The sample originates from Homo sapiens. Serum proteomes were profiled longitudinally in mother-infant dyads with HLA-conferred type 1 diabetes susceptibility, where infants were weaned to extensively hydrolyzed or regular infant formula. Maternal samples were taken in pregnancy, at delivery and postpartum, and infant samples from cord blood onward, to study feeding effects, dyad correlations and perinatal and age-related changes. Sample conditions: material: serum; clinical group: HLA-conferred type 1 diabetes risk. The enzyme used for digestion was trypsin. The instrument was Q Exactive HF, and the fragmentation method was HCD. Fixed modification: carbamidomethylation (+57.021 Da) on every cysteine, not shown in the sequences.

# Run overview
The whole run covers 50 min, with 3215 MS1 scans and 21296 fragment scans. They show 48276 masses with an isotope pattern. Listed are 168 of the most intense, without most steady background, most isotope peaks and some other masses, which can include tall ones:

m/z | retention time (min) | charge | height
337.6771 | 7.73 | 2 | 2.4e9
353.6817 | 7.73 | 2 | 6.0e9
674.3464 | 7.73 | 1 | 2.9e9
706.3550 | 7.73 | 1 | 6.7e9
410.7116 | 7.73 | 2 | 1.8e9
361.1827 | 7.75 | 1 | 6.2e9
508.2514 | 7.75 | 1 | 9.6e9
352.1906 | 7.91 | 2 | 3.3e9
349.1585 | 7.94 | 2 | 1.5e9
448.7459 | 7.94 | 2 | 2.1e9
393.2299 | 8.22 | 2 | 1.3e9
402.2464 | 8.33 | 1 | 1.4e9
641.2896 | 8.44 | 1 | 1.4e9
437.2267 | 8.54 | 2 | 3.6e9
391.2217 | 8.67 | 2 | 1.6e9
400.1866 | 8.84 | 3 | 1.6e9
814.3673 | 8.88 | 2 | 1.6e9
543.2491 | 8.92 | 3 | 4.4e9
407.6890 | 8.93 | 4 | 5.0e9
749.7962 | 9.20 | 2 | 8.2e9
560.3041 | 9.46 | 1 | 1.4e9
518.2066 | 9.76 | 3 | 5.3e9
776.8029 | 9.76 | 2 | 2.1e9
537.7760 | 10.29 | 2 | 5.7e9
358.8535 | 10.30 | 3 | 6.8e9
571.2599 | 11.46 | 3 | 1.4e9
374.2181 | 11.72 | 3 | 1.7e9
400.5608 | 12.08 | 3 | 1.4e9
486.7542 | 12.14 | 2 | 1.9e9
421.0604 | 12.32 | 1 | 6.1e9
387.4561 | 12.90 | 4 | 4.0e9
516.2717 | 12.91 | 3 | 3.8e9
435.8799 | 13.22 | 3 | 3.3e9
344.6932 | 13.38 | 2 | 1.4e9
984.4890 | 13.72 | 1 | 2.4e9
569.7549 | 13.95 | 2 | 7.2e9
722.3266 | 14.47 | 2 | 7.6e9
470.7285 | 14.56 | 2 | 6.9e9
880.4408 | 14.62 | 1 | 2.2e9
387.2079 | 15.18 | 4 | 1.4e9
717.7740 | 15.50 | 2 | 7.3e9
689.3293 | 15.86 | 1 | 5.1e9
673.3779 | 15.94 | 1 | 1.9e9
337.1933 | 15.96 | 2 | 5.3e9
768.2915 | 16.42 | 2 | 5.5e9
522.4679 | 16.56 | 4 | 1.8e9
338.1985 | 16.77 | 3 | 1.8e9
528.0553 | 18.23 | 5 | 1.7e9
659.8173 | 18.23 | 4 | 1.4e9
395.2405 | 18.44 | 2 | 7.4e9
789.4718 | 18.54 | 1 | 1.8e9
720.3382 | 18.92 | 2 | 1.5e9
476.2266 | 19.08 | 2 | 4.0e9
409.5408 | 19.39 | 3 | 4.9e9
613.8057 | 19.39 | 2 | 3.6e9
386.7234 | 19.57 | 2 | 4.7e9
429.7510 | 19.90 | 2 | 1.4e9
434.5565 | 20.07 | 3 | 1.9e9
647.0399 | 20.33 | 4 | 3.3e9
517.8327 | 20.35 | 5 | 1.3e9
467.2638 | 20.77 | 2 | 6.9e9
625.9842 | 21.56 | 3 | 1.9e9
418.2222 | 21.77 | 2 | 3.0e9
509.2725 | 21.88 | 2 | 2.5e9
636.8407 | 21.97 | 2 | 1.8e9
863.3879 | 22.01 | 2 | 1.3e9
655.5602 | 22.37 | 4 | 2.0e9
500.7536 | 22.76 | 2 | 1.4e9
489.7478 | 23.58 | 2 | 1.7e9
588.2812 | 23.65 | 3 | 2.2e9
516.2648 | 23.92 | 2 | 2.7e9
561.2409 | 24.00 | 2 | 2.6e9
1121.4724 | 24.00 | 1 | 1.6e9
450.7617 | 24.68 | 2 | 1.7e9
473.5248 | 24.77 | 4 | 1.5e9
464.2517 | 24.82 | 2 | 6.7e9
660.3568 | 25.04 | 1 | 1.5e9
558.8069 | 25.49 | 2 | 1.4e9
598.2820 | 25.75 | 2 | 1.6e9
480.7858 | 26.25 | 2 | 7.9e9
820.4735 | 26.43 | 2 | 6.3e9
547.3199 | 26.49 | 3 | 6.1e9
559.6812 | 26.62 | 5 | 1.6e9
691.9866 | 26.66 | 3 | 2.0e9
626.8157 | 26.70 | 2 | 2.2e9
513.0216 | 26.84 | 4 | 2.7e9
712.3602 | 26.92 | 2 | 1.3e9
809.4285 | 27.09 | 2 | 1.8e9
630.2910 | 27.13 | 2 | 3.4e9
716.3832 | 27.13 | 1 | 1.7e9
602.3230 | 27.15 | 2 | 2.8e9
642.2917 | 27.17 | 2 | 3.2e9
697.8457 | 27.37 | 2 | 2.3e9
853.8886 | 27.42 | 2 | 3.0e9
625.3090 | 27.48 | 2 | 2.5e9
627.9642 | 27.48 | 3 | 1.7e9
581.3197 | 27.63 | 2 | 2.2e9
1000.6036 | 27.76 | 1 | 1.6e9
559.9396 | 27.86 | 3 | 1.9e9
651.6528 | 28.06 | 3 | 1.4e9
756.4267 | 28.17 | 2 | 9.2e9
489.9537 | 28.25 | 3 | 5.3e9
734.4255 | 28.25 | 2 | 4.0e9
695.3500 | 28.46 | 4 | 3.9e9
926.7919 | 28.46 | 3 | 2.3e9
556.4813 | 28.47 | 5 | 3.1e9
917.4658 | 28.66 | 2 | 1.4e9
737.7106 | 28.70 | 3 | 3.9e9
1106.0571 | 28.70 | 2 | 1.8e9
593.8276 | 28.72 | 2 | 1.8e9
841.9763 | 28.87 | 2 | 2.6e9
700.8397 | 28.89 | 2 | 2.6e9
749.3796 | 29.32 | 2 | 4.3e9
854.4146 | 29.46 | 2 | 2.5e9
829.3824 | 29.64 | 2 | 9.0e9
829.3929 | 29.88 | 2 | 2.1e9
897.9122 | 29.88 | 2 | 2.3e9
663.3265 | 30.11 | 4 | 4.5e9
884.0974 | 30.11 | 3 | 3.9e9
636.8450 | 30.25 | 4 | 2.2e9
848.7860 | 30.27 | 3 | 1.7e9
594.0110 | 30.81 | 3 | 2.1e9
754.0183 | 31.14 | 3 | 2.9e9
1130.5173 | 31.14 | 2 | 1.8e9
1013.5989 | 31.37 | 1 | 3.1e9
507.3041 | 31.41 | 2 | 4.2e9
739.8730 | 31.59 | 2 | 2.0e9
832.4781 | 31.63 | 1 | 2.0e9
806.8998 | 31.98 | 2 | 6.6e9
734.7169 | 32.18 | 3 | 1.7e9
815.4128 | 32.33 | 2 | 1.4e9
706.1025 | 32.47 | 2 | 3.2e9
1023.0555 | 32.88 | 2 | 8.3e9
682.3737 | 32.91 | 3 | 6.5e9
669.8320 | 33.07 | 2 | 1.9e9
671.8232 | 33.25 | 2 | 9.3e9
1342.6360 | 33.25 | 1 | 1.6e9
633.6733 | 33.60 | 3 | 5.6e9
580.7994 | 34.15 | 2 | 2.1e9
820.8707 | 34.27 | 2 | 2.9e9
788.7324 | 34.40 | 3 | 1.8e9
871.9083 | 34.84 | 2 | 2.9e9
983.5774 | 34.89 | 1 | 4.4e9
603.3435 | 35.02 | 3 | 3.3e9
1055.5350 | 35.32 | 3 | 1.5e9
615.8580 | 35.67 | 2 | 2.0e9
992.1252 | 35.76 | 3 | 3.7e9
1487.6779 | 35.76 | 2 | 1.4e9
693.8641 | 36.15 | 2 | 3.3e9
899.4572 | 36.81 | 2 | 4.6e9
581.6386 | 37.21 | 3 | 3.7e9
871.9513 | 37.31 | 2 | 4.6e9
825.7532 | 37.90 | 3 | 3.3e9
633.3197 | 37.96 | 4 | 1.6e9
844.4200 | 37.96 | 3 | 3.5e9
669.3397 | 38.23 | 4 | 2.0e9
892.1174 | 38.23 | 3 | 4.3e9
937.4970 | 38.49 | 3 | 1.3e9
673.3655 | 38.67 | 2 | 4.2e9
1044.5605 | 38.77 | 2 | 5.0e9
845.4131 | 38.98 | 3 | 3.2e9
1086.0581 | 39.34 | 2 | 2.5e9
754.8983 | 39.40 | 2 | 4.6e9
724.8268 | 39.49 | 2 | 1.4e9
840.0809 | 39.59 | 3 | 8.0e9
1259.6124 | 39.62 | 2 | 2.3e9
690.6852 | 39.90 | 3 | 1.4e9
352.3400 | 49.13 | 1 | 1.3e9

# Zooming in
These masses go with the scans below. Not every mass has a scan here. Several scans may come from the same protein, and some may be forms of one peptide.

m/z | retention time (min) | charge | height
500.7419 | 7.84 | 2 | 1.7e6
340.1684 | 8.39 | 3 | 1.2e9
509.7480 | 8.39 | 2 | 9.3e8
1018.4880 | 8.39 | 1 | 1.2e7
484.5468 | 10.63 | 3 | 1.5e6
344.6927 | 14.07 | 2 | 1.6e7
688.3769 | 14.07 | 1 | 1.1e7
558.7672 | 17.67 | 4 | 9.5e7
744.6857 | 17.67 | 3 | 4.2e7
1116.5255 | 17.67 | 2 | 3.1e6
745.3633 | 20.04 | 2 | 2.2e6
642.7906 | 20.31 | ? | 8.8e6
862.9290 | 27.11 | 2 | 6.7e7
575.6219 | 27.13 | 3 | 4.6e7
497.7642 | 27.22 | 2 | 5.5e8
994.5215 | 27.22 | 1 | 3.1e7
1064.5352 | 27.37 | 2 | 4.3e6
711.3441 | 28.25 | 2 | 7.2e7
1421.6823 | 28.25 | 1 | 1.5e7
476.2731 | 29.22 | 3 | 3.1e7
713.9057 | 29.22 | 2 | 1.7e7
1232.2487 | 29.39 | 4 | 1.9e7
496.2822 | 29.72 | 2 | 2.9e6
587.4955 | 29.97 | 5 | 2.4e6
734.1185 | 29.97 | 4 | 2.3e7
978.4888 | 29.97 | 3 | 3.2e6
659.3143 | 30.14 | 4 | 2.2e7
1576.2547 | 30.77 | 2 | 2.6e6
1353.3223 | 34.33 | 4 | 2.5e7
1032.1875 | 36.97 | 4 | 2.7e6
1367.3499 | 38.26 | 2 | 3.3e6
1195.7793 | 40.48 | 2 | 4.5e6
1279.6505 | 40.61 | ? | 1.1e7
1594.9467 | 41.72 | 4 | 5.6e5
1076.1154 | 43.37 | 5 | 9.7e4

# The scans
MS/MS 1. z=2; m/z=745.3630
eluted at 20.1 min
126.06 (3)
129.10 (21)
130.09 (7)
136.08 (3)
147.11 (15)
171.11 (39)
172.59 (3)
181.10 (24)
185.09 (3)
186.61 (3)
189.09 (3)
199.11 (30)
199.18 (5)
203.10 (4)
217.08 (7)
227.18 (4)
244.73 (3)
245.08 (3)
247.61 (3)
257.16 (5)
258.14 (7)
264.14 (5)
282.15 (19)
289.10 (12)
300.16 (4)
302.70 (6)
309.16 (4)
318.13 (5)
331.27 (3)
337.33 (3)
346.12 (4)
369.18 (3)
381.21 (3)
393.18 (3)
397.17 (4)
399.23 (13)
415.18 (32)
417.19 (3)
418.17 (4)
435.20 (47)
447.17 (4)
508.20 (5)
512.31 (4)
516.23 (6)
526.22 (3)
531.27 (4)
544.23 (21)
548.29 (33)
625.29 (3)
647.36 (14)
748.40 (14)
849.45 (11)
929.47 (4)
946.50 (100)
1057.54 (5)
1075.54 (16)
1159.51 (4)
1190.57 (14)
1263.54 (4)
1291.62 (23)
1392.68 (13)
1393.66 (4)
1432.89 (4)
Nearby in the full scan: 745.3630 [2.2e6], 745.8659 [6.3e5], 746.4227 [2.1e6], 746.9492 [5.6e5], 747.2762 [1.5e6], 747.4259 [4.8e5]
Plausible peptides:
#1 PTTDEPTTVICQK 99%
Identified fragments:
m/z 129.10: y(1)-H2O
m/z 130.09: y(1)-NH3
m/z 147.11: y(1)
m/z 171.11: a(2)
m/z 181.10: b(2)-H2O
m/z 185.09: int. TT-H2O
m/z 199.11: b(2)
m/z 203.10: int. TT
m/z 217.08: int. TD
m/z 245.08: int. DE
m/z 257.16: y(2)-H2O
m/z 258.14: y(2)-NH3
m/z 282.15: b(3)-H2O
m/z 289.10: int. CQ
m/z 300.16: b(3)
m/z 318.13: int. TTD
m/z 346.12: int. TDE
m/z 397.17: b(4)-H2O
m/z 399.23: int. PTTV
m/z 415.18: b(4)
m/z 417.19: y(3)-H2O
m/z 418.17: y(3)-NH3
m/z 435.20: y(3)
m/z 447.17: int. TTDE
m/z 512.31: int. PTTVI
m/z 516.23: a(5)
m/z 526.22: b(5)-H2O
m/z 531.27: y(4)-NH3
m/z 544.23: b(5)
m/z 548.29: y(4)
m/z 647.36: y(5)
m/z 748.40: y(6)
m/z 849.45: y(7)
m/z 929.47: y(8)-NH3
m/z 946.50: y(8)
m/z 1057.54: y(9)-H2O
m/z 1075.54: y(9)
m/z 1190.57: y(10)
m/z 1291.62: y(11)
m/z 1392.68: y(12)

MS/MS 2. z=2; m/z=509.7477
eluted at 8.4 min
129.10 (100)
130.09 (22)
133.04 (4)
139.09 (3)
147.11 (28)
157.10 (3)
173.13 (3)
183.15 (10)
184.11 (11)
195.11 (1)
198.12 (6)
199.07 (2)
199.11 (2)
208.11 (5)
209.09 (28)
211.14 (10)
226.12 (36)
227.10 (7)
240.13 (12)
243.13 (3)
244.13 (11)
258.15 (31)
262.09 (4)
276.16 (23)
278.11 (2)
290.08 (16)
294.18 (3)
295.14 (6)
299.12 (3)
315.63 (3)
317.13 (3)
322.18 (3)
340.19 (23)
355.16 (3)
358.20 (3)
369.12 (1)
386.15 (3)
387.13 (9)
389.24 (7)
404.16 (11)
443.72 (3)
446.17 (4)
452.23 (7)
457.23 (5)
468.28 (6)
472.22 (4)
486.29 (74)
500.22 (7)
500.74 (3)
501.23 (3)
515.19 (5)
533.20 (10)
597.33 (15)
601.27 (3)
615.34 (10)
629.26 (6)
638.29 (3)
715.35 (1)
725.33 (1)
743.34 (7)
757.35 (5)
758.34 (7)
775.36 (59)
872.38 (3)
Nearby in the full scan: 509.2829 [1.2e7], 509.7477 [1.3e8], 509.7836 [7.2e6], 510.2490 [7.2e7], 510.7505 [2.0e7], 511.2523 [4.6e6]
Plausible peptides:
#1 DKCEPLEK 99%
Identified fragments:
m/z 129.10: y(1)-H2O
m/z 130.09: y(1)-NH3
m/z 133.04: immonium C(cam)
m/z 147.11: y(1)
m/z 183.15: int. PL-CO
m/z 211.14: int. PL
m/z 226.12: b(2)-H2O
m/z 227.10: b(2)-NH3
m/z 243.13: int. LE
m/z 244.13: b(2)
m/z 258.15: y(2)-H2O
m/z 262.09: int. CE-CO
m/z 276.16: y(2)
m/z 290.08: int. CE
m/z 315.63: b(5)++
m/z 322.18: int. EPL-H2O
m/z 340.19: int. EPL
m/z 386.15: b(3)-H2O
m/z 387.13: b(3)-NH3
m/z 389.24: y(3)
m/z 404.16: b(3)
m/z 443.72: y(7)-NH3++
m/z 452.23: y(7)++
m/z 468.28: y(4)-H2O
m/z 486.29: y(4)
m/z 500.22: int. CEPL
m/z 500.74: prec-H2O++
m/z 501.23: prec-NH3++
m/z 533.20: b(4)
m/z 597.33: y(5)-H2O
m/z 615.34: y(5)
m/z 715.35: a(6)
m/z 725.33: b(6)-H2O
m/z 743.34: b(6)
m/z 757.35: y(6)-H2O
m/z 758.34: y(6)-NH3
m/z 775.36: y(6)
m/z 872.38: b(7)

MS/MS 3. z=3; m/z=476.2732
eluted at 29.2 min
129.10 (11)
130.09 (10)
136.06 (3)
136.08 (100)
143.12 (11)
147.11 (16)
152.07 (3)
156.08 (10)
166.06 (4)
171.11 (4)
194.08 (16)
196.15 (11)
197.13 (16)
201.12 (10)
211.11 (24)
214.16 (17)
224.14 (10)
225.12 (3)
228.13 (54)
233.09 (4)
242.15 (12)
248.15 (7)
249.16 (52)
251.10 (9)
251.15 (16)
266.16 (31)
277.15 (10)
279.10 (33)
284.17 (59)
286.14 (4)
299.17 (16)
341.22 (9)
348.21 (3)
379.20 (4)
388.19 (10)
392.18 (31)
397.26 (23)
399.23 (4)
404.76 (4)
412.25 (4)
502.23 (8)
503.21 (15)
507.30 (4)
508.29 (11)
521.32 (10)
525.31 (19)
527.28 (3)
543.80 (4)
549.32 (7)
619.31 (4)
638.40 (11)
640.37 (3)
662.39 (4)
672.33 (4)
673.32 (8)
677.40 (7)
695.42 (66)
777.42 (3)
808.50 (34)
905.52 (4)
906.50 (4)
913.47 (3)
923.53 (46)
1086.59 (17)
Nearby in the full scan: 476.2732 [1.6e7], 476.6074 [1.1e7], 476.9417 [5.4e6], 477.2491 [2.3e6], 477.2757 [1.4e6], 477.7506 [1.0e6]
Plausible peptides:
#1 VQLYDLGLQIHK 99%
Identified fragments:
m/z 129.10: y(1)-H2O
m/z 130.09: y(1)-NH3
m/z 136.08: immonium Y
m/z 143.12: int. LG-CO
m/z 147.11: y(1)
m/z 171.11: int. LG
m/z 211.11: b(2)-NH3
m/z 214.16: int. QL-CO
m/z 228.13: b(2)
m/z 242.15: int. QL
m/z 249.16: int. LY-CO
m/z 251.10: int. YD-CO
m/z 251.15: int. IH
m/z 266.16: y(2)-H2O
m/z 277.15: int. LY
m/z 279.10: int. YD
m/z 284.17: y(2)
m/z 286.14: int. DLG
m/z 299.17: int. GLQ
m/z 341.22: b(3)
m/z 348.21: y(6)++
m/z 392.18: int. LYD
m/z 397.26: y(3)
m/z 399.23: int. DLGL
m/z 404.76: y(7)++
m/z 412.25: int. LGLQ
m/z 507.30: y(4)-H2O
m/z 508.29: y(4)-NH3
m/z 525.31: y(4)
m/z 543.80: y(9)++
m/z 619.31: b(5)
m/z 638.40: y(5)
m/z 695.42: y(6)
m/z 808.50: y(7)
m/z 905.52: y(8)-H2O
m/z 906.50: y(8)-NH3
m/z 923.53: y(8)
m/z 1086.59: y(9)

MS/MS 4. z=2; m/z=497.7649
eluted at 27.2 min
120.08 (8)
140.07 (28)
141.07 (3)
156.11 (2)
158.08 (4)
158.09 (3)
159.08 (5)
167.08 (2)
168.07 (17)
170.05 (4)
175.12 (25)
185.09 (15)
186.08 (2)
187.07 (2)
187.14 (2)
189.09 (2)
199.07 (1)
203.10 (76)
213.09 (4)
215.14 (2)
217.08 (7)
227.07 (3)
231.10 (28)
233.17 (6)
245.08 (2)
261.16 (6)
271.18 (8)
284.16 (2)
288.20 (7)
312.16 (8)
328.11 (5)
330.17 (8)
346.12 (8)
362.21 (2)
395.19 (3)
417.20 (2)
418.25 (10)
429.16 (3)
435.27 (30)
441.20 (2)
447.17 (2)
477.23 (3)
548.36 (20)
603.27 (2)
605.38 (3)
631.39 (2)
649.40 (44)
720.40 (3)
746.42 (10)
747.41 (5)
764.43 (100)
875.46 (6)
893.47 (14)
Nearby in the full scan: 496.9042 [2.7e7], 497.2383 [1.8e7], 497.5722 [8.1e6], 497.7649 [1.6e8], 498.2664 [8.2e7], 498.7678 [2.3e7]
Plausible peptides:
#1 TEDTIFLR 99%
Identified fragments:
m/z 120.08: immonium F
m/z 158.09: y(1)-NH3
m/z 175.12: y(1)
m/z 187.14: int. TI-CO
m/z 189.09: int. DT-CO
m/z 199.07: int. DT-H2O
m/z 203.10: a(2)
m/z 213.09: b(2)-H2O
m/z 215.14: int. TI
m/z 217.08: int. DT
m/z 227.07: int. ED-H2O
m/z 231.10: b(2)
m/z 233.17: int. IF-CO
m/z 245.08: int. ED
m/z 261.16: int. IF
m/z 271.18: y(2)-NH3
m/z 288.20: y(2)
m/z 312.16: int. DTI-H2O
m/z 328.11: b(3)-H2O
m/z 330.17: int. DTI
m/z 346.12: b(3)
m/z 362.21: int. TIF
m/z 418.25: y(3)-NH3
m/z 429.16: b(4)-H2O
m/z 435.27: y(3)
m/z 447.17: b(4)
m/z 477.23: int. DTIF
m/z 548.36: y(4)
m/z 631.39: y(5)-H2O
m/z 649.40: y(5)
m/z 746.42: y(6)-H2O
m/z 764.43: y(6)
m/z 875.46: y(7)-H2O
m/z 893.47: y(7)

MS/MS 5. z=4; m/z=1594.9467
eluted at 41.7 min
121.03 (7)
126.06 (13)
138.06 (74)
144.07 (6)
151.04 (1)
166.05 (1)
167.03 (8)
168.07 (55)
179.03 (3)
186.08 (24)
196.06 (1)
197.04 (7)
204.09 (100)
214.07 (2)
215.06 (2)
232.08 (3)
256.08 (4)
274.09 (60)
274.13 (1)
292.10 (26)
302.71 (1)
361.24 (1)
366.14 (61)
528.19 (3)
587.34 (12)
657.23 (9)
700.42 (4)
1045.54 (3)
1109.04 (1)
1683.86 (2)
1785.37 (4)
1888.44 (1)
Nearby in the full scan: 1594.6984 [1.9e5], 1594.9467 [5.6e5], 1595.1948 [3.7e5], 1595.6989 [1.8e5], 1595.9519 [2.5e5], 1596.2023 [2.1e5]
Plausible peptides: no confident match

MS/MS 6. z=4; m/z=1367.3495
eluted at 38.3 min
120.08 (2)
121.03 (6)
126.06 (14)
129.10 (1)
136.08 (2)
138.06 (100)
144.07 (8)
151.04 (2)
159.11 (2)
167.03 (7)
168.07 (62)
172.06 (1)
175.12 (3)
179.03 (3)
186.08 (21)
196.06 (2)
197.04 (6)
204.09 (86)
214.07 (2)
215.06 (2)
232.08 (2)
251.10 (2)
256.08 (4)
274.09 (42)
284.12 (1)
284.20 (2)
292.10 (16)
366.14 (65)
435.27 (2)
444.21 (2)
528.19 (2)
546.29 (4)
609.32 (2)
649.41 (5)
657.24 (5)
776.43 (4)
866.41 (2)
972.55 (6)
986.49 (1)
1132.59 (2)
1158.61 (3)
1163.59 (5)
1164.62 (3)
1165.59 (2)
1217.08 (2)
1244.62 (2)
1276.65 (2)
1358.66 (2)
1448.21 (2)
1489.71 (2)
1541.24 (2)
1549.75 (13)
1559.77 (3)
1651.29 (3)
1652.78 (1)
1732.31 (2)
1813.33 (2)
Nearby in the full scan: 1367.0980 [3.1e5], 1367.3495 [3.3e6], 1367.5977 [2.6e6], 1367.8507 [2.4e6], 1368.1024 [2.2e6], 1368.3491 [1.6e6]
Plausible peptides: not identified

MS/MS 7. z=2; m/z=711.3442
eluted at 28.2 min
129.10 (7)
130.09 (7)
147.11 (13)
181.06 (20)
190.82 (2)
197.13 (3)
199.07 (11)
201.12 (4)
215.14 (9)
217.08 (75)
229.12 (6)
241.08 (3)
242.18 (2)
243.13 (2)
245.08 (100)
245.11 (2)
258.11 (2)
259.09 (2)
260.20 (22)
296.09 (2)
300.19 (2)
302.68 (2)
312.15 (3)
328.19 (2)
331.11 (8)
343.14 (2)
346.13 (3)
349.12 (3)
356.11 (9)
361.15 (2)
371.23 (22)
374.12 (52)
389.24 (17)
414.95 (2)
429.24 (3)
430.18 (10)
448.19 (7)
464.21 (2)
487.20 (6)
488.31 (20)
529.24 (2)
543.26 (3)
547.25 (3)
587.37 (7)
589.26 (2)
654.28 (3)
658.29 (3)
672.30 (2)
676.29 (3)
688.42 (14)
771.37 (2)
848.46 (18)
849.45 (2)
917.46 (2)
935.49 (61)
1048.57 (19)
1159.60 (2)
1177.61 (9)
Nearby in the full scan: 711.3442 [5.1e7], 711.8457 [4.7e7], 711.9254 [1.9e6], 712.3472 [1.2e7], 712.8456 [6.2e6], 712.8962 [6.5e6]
Plausible peptides:
#1 DEELSCTVVELK 99%
Identified fragments:
m/z 129.10: y(1)-H2O
m/z 130.09: y(1)-NH3
m/z 147.11: y(1)
m/z 201.12: int. LS
m/z 215.14: int. EL-CO
m/z 217.08: a(2)
m/z 229.12: int. VE
m/z 241.08: int. EE-H2O
m/z 242.18: y(2)-H2O
m/z 243.13: int. EL
m/z 245.08: b(2)
m/z 259.09: int. EE
m/z 260.20: y(2)
m/z 300.19: int. TVV
m/z 328.19: int. VVE
m/z 331.11: int. SCT-H2O
m/z 346.13: a(3)
m/z 349.12: int. SCT
m/z 356.11: b(3)-H2O
m/z 361.15: int. LSC
m/z 371.23: y(3)-H2O
m/z 374.12: b(3)
m/z 389.24: y(3)
m/z 429.24: int. TVVE
m/z 448.19: int. SCTV
m/z 487.20: b(4)
m/z 488.31: y(4)
m/z 587.37: y(5)
m/z 688.42: y(6)
m/z 848.46: y(7)
m/z 935.49: y(8)
m/z 1048.57: y(9)
m/z 1159.60: y(10)-H2O
m/z 1177.61: y(10)

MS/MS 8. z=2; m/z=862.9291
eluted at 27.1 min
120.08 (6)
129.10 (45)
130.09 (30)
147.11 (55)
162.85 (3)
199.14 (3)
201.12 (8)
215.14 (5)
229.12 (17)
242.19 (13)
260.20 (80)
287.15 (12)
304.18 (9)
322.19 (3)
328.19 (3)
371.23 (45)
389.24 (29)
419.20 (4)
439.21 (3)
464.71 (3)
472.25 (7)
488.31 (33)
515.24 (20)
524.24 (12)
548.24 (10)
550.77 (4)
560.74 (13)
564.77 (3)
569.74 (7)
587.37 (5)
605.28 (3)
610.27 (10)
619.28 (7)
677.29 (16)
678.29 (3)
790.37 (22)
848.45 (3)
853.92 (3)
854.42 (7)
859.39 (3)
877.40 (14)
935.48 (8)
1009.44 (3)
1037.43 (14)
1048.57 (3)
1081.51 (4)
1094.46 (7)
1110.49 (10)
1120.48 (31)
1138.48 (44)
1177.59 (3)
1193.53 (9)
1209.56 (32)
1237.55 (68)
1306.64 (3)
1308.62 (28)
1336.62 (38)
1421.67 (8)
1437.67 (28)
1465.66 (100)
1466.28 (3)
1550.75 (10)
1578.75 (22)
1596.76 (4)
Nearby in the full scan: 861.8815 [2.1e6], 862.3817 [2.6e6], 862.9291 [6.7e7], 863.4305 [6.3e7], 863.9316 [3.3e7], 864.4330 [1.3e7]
Relative to scan 7, the neutral mass is about 303.17 Da heavier. Recurring here: scan 7's y(1), y(2), y(3), y(4), y(5), y(7), y(8) and y(9). Moved by the same mass: that scan's b(2) to 548.24 (b(4) here), b(3) to 677.29 (b(5) here), b(4) to 790.37 (b(6) here).
Plausible peptides:
#1 FRDEELSCTVVELK 99%
Identified fragments:
m/z 120.08: immonium F
m/z 129.10: y(1)-H2O
m/z 130.09: y(1)-NH3
m/z 147.11: y(1)
m/z 199.14: int. VV
m/z 201.12: int. LS
m/z 229.12: int. VE
m/z 242.19: y(2)-H2O
m/z 260.20: y(2)
m/z 287.15: b(2)-NH3
m/z 304.18: b(2)
m/z 328.19: int. VVE
m/z 371.23: y(3)-H2O
m/z 389.24: y(3)
m/z 419.20: b(3)
m/z 439.21: b(7)++
m/z 488.31: y(4)
m/z 548.24: b(4)
m/z 560.74: b(9)-H2O++
m/z 569.74: b(9)++
m/z 587.37: y(5)
m/z 610.27: b(10)-H2O++
m/z 619.28: b(10)++
m/z 677.29: b(5)
m/z 790.37: b(6)
m/z 848.45: y(7)
m/z 853.92: prec-H2O++
m/z 854.42: prec-NH3++
m/z 859.39: b(7)-H2O
m/z 877.40: b(7)
m/z 935.48: y(8)
m/z 1009.44: a(8)
m/z 1037.43: b(8)
m/z 1048.57: y(9)
m/z 1110.49: a(9)
m/z 1120.48: b(9)-H2O
m/z 1138.48: b(9)
m/z 1209.56: a(10)
m/z 1237.55: b(10)
m/z 1306.64: y(11)
m/z 1308.62: a(11)
m/z 1336.62: b(11)
m/z 1421.67: y(12)
m/z 1437.67: a(12)
m/z 1465.66: b(12)
m/z 1550.75: a(13)
m/z 1578.75: b(13)

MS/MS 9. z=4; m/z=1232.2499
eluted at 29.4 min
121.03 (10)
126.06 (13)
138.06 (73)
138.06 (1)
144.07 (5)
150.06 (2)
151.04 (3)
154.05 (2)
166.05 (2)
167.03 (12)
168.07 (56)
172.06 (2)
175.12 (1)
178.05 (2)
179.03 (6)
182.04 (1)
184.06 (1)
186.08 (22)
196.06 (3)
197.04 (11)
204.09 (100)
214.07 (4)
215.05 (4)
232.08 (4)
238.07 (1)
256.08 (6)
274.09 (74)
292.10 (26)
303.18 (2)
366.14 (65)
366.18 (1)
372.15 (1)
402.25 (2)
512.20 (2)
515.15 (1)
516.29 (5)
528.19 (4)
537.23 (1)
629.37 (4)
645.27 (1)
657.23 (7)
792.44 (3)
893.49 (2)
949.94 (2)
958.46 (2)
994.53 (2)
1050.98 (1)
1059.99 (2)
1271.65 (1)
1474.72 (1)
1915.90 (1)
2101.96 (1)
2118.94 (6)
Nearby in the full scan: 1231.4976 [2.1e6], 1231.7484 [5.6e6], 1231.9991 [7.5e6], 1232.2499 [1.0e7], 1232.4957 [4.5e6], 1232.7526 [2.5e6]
Plausible peptides:
#1 QDQCIYNTTYLNVQR carrying about 3010 Da of N-glycan of unsettled composition 90%
Identified fragments:
m/z 138.06: HexNAc fragment oxonium
m/z 144.07: HexNAc fragment oxonium
m/z 168.07: HexNAc-2H2O oxonium
m/z 175.12: y(1)
m/z 186.08: HexNAc-H2O oxonium
m/z 204.09: HexNAc oxonium
m/z 303.18: y(2)
m/z 366.14: HexHexNAc oxonium
m/z 372.15: b(3)
m/z 402.25: y(3)
m/z 512.20: HexHexNAcFuc oxonium
m/z 515.15: b(4)-NH3
m/z 516.29: y(4)
m/z 528.19: Hex2HexNAc oxonium
m/z 629.37: y(5)
m/z 645.27: b(5)
m/z 792.44: y(6)
m/z 893.49: y(7)
m/z 958.46: Y0++
m/z 994.53: y(8)
m/z 1059.99: Y1++
m/z 1271.65: y(10)
m/z 1915.90: Y0

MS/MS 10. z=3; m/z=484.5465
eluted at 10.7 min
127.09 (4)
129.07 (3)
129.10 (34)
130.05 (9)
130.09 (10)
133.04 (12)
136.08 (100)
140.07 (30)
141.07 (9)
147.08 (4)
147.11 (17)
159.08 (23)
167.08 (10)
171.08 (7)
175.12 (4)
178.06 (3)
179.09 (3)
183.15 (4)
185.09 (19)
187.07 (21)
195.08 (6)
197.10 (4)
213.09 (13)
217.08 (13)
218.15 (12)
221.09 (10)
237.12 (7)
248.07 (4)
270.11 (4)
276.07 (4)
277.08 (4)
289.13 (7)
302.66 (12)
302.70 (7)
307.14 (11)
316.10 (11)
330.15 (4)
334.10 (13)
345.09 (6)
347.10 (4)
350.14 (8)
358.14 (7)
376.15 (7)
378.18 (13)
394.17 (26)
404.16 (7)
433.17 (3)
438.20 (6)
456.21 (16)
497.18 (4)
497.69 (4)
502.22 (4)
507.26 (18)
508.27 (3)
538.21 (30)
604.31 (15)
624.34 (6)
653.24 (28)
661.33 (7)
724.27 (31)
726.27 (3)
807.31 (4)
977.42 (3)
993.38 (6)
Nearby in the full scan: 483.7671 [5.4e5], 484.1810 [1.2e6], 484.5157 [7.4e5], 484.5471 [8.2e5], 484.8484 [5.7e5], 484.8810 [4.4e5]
Plausible peptides:
#1 DACKGDSGGPLSCK 99%
Identified fragments:
m/z 129.10: y(1)-H2O
m/z 130.09: y(1)-NH3
m/z 133.04: immonium C(cam)
m/z 147.11: y(1)
m/z 159.08: a(2)
m/z 187.07: b(2)
m/z 289.13: y(2)-H2O
m/z 302.66: y(5)++
m/z 307.14: y(2)
m/z 347.10: b(3)
m/z 394.17: y(3)
m/z 507.26: y(4)
m/z 604.31: y(5)
m/z 661.33: y(6)
Looks chimeric with: ETYGEM(ox)ADCCAK (3+, m/z 484.18): y(2) 218.15, y(3) 378.18, y(4) 538.21, y(5) 653.24, y(6) 724.27

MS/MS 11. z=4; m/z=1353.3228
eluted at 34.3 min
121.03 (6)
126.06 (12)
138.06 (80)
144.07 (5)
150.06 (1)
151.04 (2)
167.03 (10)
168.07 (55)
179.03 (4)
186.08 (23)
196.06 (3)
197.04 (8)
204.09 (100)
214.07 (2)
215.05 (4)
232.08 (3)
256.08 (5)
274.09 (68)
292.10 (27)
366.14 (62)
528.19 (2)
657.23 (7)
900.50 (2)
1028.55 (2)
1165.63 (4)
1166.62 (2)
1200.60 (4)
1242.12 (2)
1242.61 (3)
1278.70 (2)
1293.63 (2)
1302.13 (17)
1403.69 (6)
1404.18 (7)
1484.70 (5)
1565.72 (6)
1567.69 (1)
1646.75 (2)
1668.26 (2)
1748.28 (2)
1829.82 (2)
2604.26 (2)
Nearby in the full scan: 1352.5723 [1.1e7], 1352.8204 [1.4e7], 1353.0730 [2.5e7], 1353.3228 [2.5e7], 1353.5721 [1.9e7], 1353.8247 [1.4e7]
Plausible peptides:
#1 FNLTETSEAEIHQSFQHLLR, glycosylated (about 3010 Da of glycan, composition uncertain) 90%
Identified fragments:
m/z 138.06: HexNAc fragment oxonium
m/z 144.07: HexNAc fragment oxonium
m/z 168.07: HexNAc-2H2O oxonium
m/z 186.08: HexNAc-H2O oxonium
m/z 204.09: HexNAc oxonium
m/z 366.14: HexHexNAc oxonium
m/z 528.19: Hex2HexNAc oxonium
m/z 900.50: y(7)
m/z 1028.55: y(8)
m/z 1165.63: y(9)
m/z 1200.60: Y0++
m/z 1278.70: y(10)
m/z 1302.13: Y1++
m/z 1403.69: Y2++
m/z 1484.70: Y3++
m/z 1565.72: Y4++
m/z 1646.75: Y5++

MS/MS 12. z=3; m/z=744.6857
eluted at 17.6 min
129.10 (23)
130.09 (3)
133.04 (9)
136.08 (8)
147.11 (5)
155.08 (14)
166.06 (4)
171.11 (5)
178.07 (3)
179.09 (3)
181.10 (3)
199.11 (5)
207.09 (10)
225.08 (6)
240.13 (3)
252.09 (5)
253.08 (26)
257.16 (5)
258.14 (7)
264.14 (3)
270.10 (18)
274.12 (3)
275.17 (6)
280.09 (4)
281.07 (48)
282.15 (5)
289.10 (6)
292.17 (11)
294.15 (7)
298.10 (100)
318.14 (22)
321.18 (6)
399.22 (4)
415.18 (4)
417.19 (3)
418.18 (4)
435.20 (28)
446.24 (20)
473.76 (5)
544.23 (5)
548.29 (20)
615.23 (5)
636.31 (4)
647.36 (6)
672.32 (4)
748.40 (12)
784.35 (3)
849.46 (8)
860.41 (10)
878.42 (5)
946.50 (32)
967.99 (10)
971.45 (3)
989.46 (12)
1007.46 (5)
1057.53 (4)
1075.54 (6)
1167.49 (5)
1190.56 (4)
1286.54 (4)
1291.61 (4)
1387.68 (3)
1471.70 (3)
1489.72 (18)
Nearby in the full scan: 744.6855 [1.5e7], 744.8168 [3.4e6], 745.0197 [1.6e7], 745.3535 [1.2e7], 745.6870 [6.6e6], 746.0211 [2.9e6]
Compared with scan 1, this peptide measures about 742.32 Da heavier. The peaks in common include that scan's y(4), y(5), y(6), y(7), y(8), y(9), y(10) and y(11). Shifted by that mass: that scan's b(5) to 1286.54 (b(11) here).
Plausible peptides:
#1 CHPGYKPTTDEPTTVICQK 99%
Identified fragments:
m/z 129.10: y(1)-H2O
m/z 130.09: y(1)-NH3
m/z 133.04: a(1)
m/z 136.08: immonium Y
m/z 147.11: y(1)
m/z 155.08: int. PG
m/z 171.11: int. PT-CO
m/z 181.10: int. PT-H2O
m/z 199.11: int. PT
m/z 257.16: y(2)-H2O
m/z 258.14: y(2)-NH3
m/z 270.10: a(2)
m/z 274.12: int. IC
m/z 275.17: y(2)
m/z 280.09: b(2)-H2O
m/z 289.10: int. CQ
m/z 292.17: int. YK
m/z 298.10: b(2)
m/z 318.14: int. PGY
m/z 399.22: int. PTTV
m/z 415.18: int. PTTD
m/z 417.19: y(3)-H2O
m/z 418.18: y(3)-NH3
m/z 435.20: y(3)
m/z 446.24: int. PGYK
m/z 473.76: y(8)++
m/z 544.23: int. PTTDE
m/z 548.29: y(4)
m/z 615.23: b(5)
m/z 647.36: y(5)
m/z 748.40: y(6)
m/z 784.35: b(14)-H2O++
m/z 849.46: y(7)
m/z 946.50: y(8)
m/z 967.99: y(17)++
m/z 1057.53: y(9)-H2O
m/z 1075.54: y(9)
m/z 1190.56: y(10)
m/z 1286.54: b(11)
m/z 1291.61: y(11)
m/z 1471.70: y(13)-H2O
m/z 1489.72: y(13)

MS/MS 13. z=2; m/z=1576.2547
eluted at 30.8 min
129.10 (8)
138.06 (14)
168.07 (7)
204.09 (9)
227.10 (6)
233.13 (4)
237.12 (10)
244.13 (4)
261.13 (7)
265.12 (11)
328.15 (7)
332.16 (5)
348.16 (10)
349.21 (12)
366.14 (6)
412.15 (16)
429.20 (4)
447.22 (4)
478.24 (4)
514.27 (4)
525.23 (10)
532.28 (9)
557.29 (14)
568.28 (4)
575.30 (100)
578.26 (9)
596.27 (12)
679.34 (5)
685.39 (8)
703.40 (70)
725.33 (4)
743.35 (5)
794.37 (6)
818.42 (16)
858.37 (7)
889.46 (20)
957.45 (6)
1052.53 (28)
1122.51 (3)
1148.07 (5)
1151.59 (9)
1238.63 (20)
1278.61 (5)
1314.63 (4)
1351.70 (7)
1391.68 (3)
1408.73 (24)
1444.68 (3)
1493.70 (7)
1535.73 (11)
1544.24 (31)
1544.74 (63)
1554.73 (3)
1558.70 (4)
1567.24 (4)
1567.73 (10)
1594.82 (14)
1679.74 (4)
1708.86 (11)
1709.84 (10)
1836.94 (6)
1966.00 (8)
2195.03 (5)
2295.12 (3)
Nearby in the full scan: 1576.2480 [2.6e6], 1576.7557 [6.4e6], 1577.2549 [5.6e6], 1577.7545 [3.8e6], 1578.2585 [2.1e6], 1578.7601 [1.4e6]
Plausible peptides:
#1 TYM(ox)LAFDVNDEKNWGLSVYADKPETTK 99%
Identified fragments:
m/z 129.10: y(1)-H2O
m/z 227.10: int. PE
m/z 233.13: int. M(ox)L-CO
m/z 237.12: a(2)
m/z 244.13: int. DK
m/z 261.13: int. M(ox)L
m/z 265.12: b(2)
m/z 328.15: int. PET
m/z 332.16: int. M(ox)LA
m/z 348.16: b(3)-CH4SO
m/z 349.21: y(3)
m/z 412.15: b(3)
m/z 429.20: int. PETT
m/z 525.23: b(4)
m/z 532.28: b(5)-CH4SO
m/z 557.29: y(5)-H2O
m/z 568.28: a(5)
m/z 575.30: y(5)
m/z 578.26: b(5)-H2O
m/z 596.27: b(5)
m/z 685.39: y(6)-H2O
m/z 703.40: y(6)
m/z 725.33: b(6)-H2O
m/z 743.35: b(6)
m/z 794.37: b(7)-CH4SO
m/z 818.42: y(7)
m/z 858.37: b(7)
m/z 889.46: y(8)
m/z 957.45: b(8)
m/z 1052.53: y(9)
m/z 1122.51: b(10)-CH4SO
m/z 1151.59: y(10)
m/z 1238.63: y(11)
m/z 1278.61: y(22)++
m/z 1351.70: y(12)
m/z 1408.73: y(13)
m/z 1493.70: b(13)-CH4SO
m/z 1544.24: prec-CH4SO++
m/z 1544.74: prec-CH4SO++ isotope
m/z 1567.24: prec-H2O++
m/z 1567.73: prec-NH3++
m/z 1594.82: y(14)
m/z 1708.86: y(15)
m/z 1836.94: y(16)
m/z 1966.00: y(17)
m/z 2195.03: y(19)

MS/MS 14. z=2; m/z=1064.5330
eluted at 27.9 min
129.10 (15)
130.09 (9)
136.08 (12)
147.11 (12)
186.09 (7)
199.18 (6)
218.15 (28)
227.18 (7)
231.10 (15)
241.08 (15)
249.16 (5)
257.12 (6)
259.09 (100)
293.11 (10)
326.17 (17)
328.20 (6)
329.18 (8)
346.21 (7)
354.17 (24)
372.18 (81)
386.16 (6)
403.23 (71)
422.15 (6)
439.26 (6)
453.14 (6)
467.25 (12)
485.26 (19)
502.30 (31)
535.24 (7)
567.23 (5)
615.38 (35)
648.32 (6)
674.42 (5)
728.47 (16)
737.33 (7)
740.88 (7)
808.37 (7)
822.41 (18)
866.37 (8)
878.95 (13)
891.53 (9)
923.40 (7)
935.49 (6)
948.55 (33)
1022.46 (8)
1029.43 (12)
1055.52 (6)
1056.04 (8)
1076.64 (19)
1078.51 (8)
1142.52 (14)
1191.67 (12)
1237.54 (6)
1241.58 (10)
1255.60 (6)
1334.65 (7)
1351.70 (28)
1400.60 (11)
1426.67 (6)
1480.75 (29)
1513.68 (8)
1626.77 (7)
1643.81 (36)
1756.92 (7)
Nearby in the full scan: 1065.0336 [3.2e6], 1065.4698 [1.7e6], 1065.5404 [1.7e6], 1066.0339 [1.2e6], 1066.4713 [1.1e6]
Plausible peptides:
#1 EEIIYECDKGYILVGQAK 99%
Identified fragments:
m/z 129.10: y(1)-H2O
m/z 130.09: y(1)-NH3
m/z 136.08: immonium Y
m/z 147.11: y(1)
m/z 186.09: int. GQ
m/z 199.18: int. II-CO
m/z 218.15: y(2)
m/z 227.18: int. II
m/z 231.10: a(2)
m/z 241.08: b(2)-H2O
m/z 257.12: int. GQA
m/z 259.09: b(2)
m/z 293.11: int. YE
m/z 328.20: y(3)-H2O
m/z 329.18: y(3)-NH3
m/z 346.21: y(3)
m/z 354.17: b(3)-H2O
m/z 372.18: b(3)
m/z 403.23: y(4)
m/z 453.14: int. YEC
m/z 467.25: b(4)-H2O
m/z 485.26: b(4)
m/z 502.30: y(5)
m/z 615.38: y(6)
m/z 648.32: b(5)
m/z 728.47: y(7)
m/z 740.88: y(13)++
m/z 822.41: y(14)++
m/z 878.95: y(15)++
m/z 891.53: y(8)
m/z 935.49: y(16)++
m/z 948.55: y(9)
m/z 1055.52: prec-H2O++
m/z 1076.64: y(10)
m/z 1191.67: y(11)
m/z 1237.54: b(10)
m/z 1351.70: y(12)
m/z 1400.60: b(11)
m/z 1480.75: y(13)
m/z 1513.68: b(12)
m/z 1626.77: b(13)
m/z 1643.81: y(14)

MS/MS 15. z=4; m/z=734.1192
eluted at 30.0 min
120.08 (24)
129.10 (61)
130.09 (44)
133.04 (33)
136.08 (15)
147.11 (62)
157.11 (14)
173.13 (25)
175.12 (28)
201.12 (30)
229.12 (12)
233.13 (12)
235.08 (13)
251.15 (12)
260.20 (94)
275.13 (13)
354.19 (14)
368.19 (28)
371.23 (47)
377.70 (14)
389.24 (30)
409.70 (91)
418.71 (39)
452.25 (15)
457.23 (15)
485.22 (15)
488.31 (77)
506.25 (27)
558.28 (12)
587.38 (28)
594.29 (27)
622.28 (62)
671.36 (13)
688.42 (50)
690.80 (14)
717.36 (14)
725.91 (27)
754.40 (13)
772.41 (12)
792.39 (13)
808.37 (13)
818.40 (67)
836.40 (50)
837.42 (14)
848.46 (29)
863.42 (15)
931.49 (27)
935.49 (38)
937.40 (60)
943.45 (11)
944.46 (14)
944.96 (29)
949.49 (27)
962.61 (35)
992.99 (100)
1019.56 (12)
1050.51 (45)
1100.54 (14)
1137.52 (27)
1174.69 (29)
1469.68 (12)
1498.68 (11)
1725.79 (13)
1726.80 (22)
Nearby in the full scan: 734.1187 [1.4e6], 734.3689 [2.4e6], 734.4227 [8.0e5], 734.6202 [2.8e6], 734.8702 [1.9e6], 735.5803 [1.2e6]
Compared with scan 8, this peptide measures about 1208.60 Da heavier. Shared peaks include that scan's y(1), y(2), y(3), y(4), y(5), y(7) and y(8).
Plausible peptides:
#1 M(ox)SLHHLTIPYFRDEELSCTVVELK 98%
Identified fragments:
m/z 120.08: immonium F
m/z 129.10: y(1)-H2O
m/z 130.09: y(1)-NH3
m/z 133.04: immonium C(cam)
m/z 136.08: immonium Y
m/z 147.11: y(1)
m/z 173.13: int. SL-CO
m/z 201.12: int. SL
m/z 229.12: int. VE
m/z 235.08: b(2)
m/z 251.15: int. LH
m/z 260.20: y(2)
m/z 275.13: int. HH
m/z 368.19: b(6)++
m/z 371.23: y(3)-H2O
m/z 389.24: y(3)
m/z 409.70: b(7)-H2O++
m/z 418.71: b(7)++
m/z 457.23: a(4)
m/z 485.22: b(4)
m/z 488.31: y(4)
m/z 558.28: b(5)-CH4SO
m/z 587.38: y(5)
m/z 594.29: a(5)
m/z 622.28: b(5)
m/z 671.36: b(6)-CH4SO
m/z 688.42: y(6)
m/z 717.36: b(6)-H2O
m/z 808.37: int. PYFRDE
m/z 818.40: b(7)-H2O
m/z 836.40: b(7)
m/z 848.46: y(7)
m/z 931.49: b(8)-H2O
m/z 935.49: y(8)
m/z 943.45: b(15)++
m/z 944.46: y(15)++
m/z 944.96: y(15)++ isotope
m/z 949.49: b(8)
m/z 992.99: y(16)++

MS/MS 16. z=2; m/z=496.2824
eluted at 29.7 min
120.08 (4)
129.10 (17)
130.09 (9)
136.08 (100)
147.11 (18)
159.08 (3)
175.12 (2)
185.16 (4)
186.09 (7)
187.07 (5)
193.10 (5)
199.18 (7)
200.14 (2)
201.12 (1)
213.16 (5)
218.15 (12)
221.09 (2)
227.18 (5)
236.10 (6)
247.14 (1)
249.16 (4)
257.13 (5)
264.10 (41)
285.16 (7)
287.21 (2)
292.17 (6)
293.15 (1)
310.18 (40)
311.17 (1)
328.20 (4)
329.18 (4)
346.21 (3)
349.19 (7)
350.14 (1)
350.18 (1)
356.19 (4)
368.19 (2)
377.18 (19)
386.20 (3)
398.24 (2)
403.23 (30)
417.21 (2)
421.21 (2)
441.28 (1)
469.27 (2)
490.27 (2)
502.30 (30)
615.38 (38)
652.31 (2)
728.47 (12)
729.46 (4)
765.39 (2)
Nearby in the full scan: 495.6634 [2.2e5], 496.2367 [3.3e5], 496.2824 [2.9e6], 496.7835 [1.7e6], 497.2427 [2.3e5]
Compared with scan 14, the neutral mass is about 1136.50 Da lighter. The peaks in common include scan 14's y(1), y(2), y(3), y(4), y(5), y(6) and y(7). Moved by the same mass: scan 14's b(11) to 264.10 (b(2) here), b(12) to 377.18 (b(3) here), b(13) to 490.27 (b(4) here).
Plausible peptides:
#1 (carb)-GYILVGQAK 90%
Identified fragments:
m/z 129.10: y(1)-H2O
m/z 130.09: y(1)-NH3
m/z 136.08: immonium Y
m/z 147.11: y(1)
m/z 185.16: int. LV-CO
m/z 186.09: int. GQ
m/z 199.18: int. IL-CO
m/z 200.14: y(2)-H2O
m/z 201.12: y(2)-NH3
m/z 213.16: int. LV
m/z 218.15: y(2)
m/z 227.18: int. IL
m/z 236.10: a(2)
m/z 257.13: int. GQA
m/z 264.10: b(2)
m/z 285.16: int. VGQ
m/z 328.20: y(3)-H2O
m/z 329.18: y(3)-NH3
m/z 346.21: y(3)
m/z 349.19: a(3)
m/z 356.19: int. VGQA
m/z 377.18: b(3)
m/z 386.20: y(4)-NH3
m/z 398.24: int. LVGQ
m/z 403.23: y(4)
m/z 490.27: b(4)
m/z 502.30: y(5)
m/z 615.38: y(6)
m/z 728.47: y(7)

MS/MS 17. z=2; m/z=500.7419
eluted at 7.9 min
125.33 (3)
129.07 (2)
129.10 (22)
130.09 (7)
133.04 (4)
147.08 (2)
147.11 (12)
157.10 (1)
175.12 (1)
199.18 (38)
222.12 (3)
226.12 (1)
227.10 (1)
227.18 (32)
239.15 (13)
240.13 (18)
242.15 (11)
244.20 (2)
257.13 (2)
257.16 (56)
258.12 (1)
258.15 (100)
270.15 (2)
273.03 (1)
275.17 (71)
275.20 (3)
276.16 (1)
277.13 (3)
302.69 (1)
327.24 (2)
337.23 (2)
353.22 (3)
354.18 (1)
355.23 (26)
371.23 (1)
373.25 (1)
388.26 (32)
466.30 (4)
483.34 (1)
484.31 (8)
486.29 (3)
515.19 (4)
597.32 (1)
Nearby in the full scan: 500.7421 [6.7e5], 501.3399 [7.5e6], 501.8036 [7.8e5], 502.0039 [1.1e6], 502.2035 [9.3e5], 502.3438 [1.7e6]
Plausible peptides:
#1 D(-h2o)KCEPLEK 40%
#2 DKCE(-h2o)PLEK 35%
#3 DKCEPLE(-h2o)K 15%
#4 something else 10%
The fragments leave the site open.
Identified fragments (first sequence):
m/z 129.10: y(1)-H2O
m/z 130.09: y(1)-NH3
m/z 133.04: immonium C(cam)
m/z 147.11: y(1)
m/z 226.12: b(2)
m/z 258.15: y(2)-H2O
m/z 276.16: y(2)
m/z 371.23: y(3)-H2O
m/z 486.29: y(4)
m/z 515.19: b(4)
m/z 597.32: y(5)-H2O

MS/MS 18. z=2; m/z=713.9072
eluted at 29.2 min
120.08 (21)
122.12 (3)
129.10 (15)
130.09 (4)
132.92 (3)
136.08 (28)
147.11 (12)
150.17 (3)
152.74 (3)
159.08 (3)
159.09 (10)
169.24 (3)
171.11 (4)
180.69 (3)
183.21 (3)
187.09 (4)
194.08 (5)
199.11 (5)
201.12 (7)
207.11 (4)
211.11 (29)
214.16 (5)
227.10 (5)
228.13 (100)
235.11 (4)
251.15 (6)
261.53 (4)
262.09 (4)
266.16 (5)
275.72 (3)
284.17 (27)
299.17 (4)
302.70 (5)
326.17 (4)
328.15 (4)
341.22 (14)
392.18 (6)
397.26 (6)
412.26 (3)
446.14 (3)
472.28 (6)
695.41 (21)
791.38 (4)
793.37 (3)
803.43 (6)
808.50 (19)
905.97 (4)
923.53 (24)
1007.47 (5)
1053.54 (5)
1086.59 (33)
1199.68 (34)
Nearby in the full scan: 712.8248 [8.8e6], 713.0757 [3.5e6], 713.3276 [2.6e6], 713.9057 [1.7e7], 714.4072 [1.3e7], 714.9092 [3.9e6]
The same neutral mass as scan 3, at another charge and at about the same time. The peaks in common include that scan's b(3), y(1), y(2), y(3), y(6), y(7), y(8) and y(9).
Plausible peptides:
#1 VQLYDLGLQIHK 99%
Identified fragments:
m/z 129.10: y(1)-H2O
m/z 130.09: y(1)-NH3
m/z 136.08: immonium Y
m/z 147.11: y(1)
m/z 171.11: int. LG
m/z 211.11: b(2)-NH3
m/z 228.13: b(2)
m/z 251.15: int. IH
m/z 266.16: y(2)-H2O
m/z 284.17: y(2)
m/z 299.17: int. GLQ
m/z 341.22: b(3)
m/z 392.18: int. LYD
m/z 397.26: y(3)
m/z 695.41: y(6)
m/z 808.50: y(7)
m/z 923.53: y(8)
m/z 1086.59: y(9)
m/z 1199.68: y(10)

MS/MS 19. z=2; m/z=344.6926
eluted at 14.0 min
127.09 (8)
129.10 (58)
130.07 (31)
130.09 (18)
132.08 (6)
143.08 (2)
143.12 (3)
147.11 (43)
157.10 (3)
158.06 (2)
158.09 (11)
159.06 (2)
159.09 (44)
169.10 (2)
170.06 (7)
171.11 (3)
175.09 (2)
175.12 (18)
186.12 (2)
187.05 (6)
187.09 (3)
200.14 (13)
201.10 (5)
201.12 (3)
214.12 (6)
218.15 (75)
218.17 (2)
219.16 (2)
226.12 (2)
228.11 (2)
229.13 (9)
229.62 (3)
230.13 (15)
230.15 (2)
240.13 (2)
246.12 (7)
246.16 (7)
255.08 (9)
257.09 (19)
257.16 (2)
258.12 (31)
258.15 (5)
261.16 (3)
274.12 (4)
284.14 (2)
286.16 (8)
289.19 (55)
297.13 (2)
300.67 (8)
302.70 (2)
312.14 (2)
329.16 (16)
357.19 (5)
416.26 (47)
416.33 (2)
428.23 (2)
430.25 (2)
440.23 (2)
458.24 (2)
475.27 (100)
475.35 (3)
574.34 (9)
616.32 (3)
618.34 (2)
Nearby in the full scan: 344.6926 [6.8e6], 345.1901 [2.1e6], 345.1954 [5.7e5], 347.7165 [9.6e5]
Plausible peptides:
#1 GGVWAAK 99%
Identified fragments:
m/z 129.10: y(1)-H2O
m/z 130.09: y(1)-NH3
m/z 143.08: int. AA
m/z 147.11: y(1)
m/z 157.10: int. GV
m/z 159.09: immonium W
m/z 186.12: a(3)
m/z 200.14: y(2)-H2O
m/z 201.12: y(2)-NH3
m/z 214.12: b(3)
m/z 218.15: y(2)
m/z 229.62: y(4)-NH3++
m/z 230.13: int. WA-CO
m/z 258.12: int. WA
m/z 286.16: int. VW
m/z 289.19: y(3)
m/z 329.16: int. WAA
m/z 357.19: int. VWA
m/z 428.23: int. VWAA
m/z 458.24: y(4)-NH3
m/z 475.27: y(4)
m/z 574.34: y(5)

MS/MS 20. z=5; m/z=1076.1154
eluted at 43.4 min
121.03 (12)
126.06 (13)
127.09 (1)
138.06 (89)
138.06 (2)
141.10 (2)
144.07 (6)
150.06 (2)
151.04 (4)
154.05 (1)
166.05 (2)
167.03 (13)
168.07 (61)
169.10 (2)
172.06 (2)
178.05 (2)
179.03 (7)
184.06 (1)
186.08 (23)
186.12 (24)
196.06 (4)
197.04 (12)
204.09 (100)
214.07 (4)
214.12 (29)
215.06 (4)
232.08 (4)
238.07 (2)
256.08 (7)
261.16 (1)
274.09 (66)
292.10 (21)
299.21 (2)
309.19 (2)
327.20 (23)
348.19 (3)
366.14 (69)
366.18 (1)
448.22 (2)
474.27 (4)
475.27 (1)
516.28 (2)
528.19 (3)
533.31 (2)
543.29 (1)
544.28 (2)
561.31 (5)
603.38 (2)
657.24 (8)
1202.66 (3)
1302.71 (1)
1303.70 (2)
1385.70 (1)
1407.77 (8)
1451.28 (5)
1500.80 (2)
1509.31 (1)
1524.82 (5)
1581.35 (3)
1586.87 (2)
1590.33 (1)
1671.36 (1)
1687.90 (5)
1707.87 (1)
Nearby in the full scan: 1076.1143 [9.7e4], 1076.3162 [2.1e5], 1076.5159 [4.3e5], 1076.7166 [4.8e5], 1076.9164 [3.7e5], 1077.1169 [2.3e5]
Plausible peptides: not identified

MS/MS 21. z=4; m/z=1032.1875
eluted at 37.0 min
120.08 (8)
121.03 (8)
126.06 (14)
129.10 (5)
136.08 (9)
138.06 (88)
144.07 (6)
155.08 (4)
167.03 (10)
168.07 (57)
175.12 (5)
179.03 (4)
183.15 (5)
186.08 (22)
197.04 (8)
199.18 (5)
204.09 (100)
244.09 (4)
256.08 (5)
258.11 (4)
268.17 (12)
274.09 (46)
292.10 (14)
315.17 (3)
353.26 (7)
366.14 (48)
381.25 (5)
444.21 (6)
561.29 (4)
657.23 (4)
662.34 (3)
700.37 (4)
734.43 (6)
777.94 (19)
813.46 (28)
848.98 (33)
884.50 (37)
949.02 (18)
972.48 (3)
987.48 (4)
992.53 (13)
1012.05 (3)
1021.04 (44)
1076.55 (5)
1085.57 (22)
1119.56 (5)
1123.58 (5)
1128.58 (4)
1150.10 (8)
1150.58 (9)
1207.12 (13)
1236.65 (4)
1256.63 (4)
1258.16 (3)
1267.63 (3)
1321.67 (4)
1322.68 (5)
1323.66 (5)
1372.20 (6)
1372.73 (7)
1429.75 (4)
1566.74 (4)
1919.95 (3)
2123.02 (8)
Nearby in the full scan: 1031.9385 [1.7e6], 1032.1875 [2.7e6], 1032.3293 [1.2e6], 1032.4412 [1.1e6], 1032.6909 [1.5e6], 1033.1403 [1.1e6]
Plausible peptides: unidentified

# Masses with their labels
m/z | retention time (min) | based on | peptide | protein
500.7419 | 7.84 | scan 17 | D(-h2o)KCEPLEK (site uncertain) | ORM1 (or a close relative)
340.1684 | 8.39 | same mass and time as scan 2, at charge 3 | DKCEPLEK | ORM1 (or a close relative)
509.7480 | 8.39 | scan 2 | DKCEPLEK | ORM1 (or a close relative)
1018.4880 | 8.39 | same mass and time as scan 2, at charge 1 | DKCEPLEK | ORM1 (or a close relative)
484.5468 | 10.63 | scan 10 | DACKGDSGGPLSCK | F11
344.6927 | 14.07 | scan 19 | GGVWAAK | SAA4
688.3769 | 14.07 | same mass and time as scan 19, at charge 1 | GGVWAAK | SAA4
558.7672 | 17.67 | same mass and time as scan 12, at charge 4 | CHPGYKPTTDEPTTVICQK | C4BPA
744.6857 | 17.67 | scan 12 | CHPGYKPTTDEPTTVICQK | C4BPA
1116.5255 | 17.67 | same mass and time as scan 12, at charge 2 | CHPGYKPTTDEPTTVICQK | C4BPA
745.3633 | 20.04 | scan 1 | PTTDEPTTVICQK | C4BPA
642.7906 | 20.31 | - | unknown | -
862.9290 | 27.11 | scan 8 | FRDEELSCTVVELK | SERPINA3
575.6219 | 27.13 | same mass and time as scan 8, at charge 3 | FRDEELSCTVVELK | SERPINA3
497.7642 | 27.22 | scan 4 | TEDTIFLR | ORM1 (or a close relative)
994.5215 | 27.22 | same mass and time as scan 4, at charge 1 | TEDTIFLR | ORM1 (or a close relative)
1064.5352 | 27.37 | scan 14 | EEIIYECDKGYILVGQAK | C4BPA
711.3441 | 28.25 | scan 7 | DEELSCTVVELK | SERPINA3
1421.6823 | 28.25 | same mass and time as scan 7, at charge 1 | DEELSCTVVELK | SERPINA3
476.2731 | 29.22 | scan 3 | VQLYDLGLQIHK | LBP
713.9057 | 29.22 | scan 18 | VQLYDLGLQIHK | LBP
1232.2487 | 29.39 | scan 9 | QDQCIYNTTYLNVQR carrying about 3010 Da of N-glycan of unsettled composition | ORM1
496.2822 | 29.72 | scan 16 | (carb)-GYILVGQAK | C4BPA
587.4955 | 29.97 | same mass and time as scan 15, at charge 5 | M(ox)SLHHLTIPYFRDEELSCTVVELK | SERPINA3
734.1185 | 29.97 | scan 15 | M(ox)SLHHLTIPYFRDEELSCTVVELK | SERPINA3
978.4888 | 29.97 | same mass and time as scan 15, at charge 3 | M(ox)SLHHLTIPYFRDEELSCTVVELK | SERPINA3
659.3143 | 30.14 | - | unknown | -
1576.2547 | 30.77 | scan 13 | TYM(ox)LAFDVNDEKNWGLSVYADKPETTK | ORM1
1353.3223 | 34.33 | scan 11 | FNLTETSEAEIHQSFQHLLR with an N-glycan of about 3010 Da, composition not settled | SERPINA3
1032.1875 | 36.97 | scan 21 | unknown | -
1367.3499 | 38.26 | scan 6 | unknown | -
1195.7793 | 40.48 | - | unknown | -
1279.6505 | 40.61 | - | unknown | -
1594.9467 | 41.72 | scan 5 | unknown | -
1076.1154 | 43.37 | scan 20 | unknown | -

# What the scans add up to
- Scans 1, 12, 14 and 16: 4 peptides of C4b-binding protein alpha chain (C4BPA, P04003). These scans cover residues 332-350 and 448-465 of its 597 residues.
- Scans 2, 4, 9, 13 and 17: 4 peptides of Alpha-1-acid glycoprotein 1 (ORM1, P02763). These scans cover residues 74-81, 87-101, 127-153 and 181-188 of its 201 residues. 2 of the peptides could also come from a close relative.
- Scans 7, 8, 11 and 15: 4 peptides of Alpha-1-antichymotrypsin (SERPINA3, P01011). These scans cover residues 105-124 and 244-267 of its 423 residues.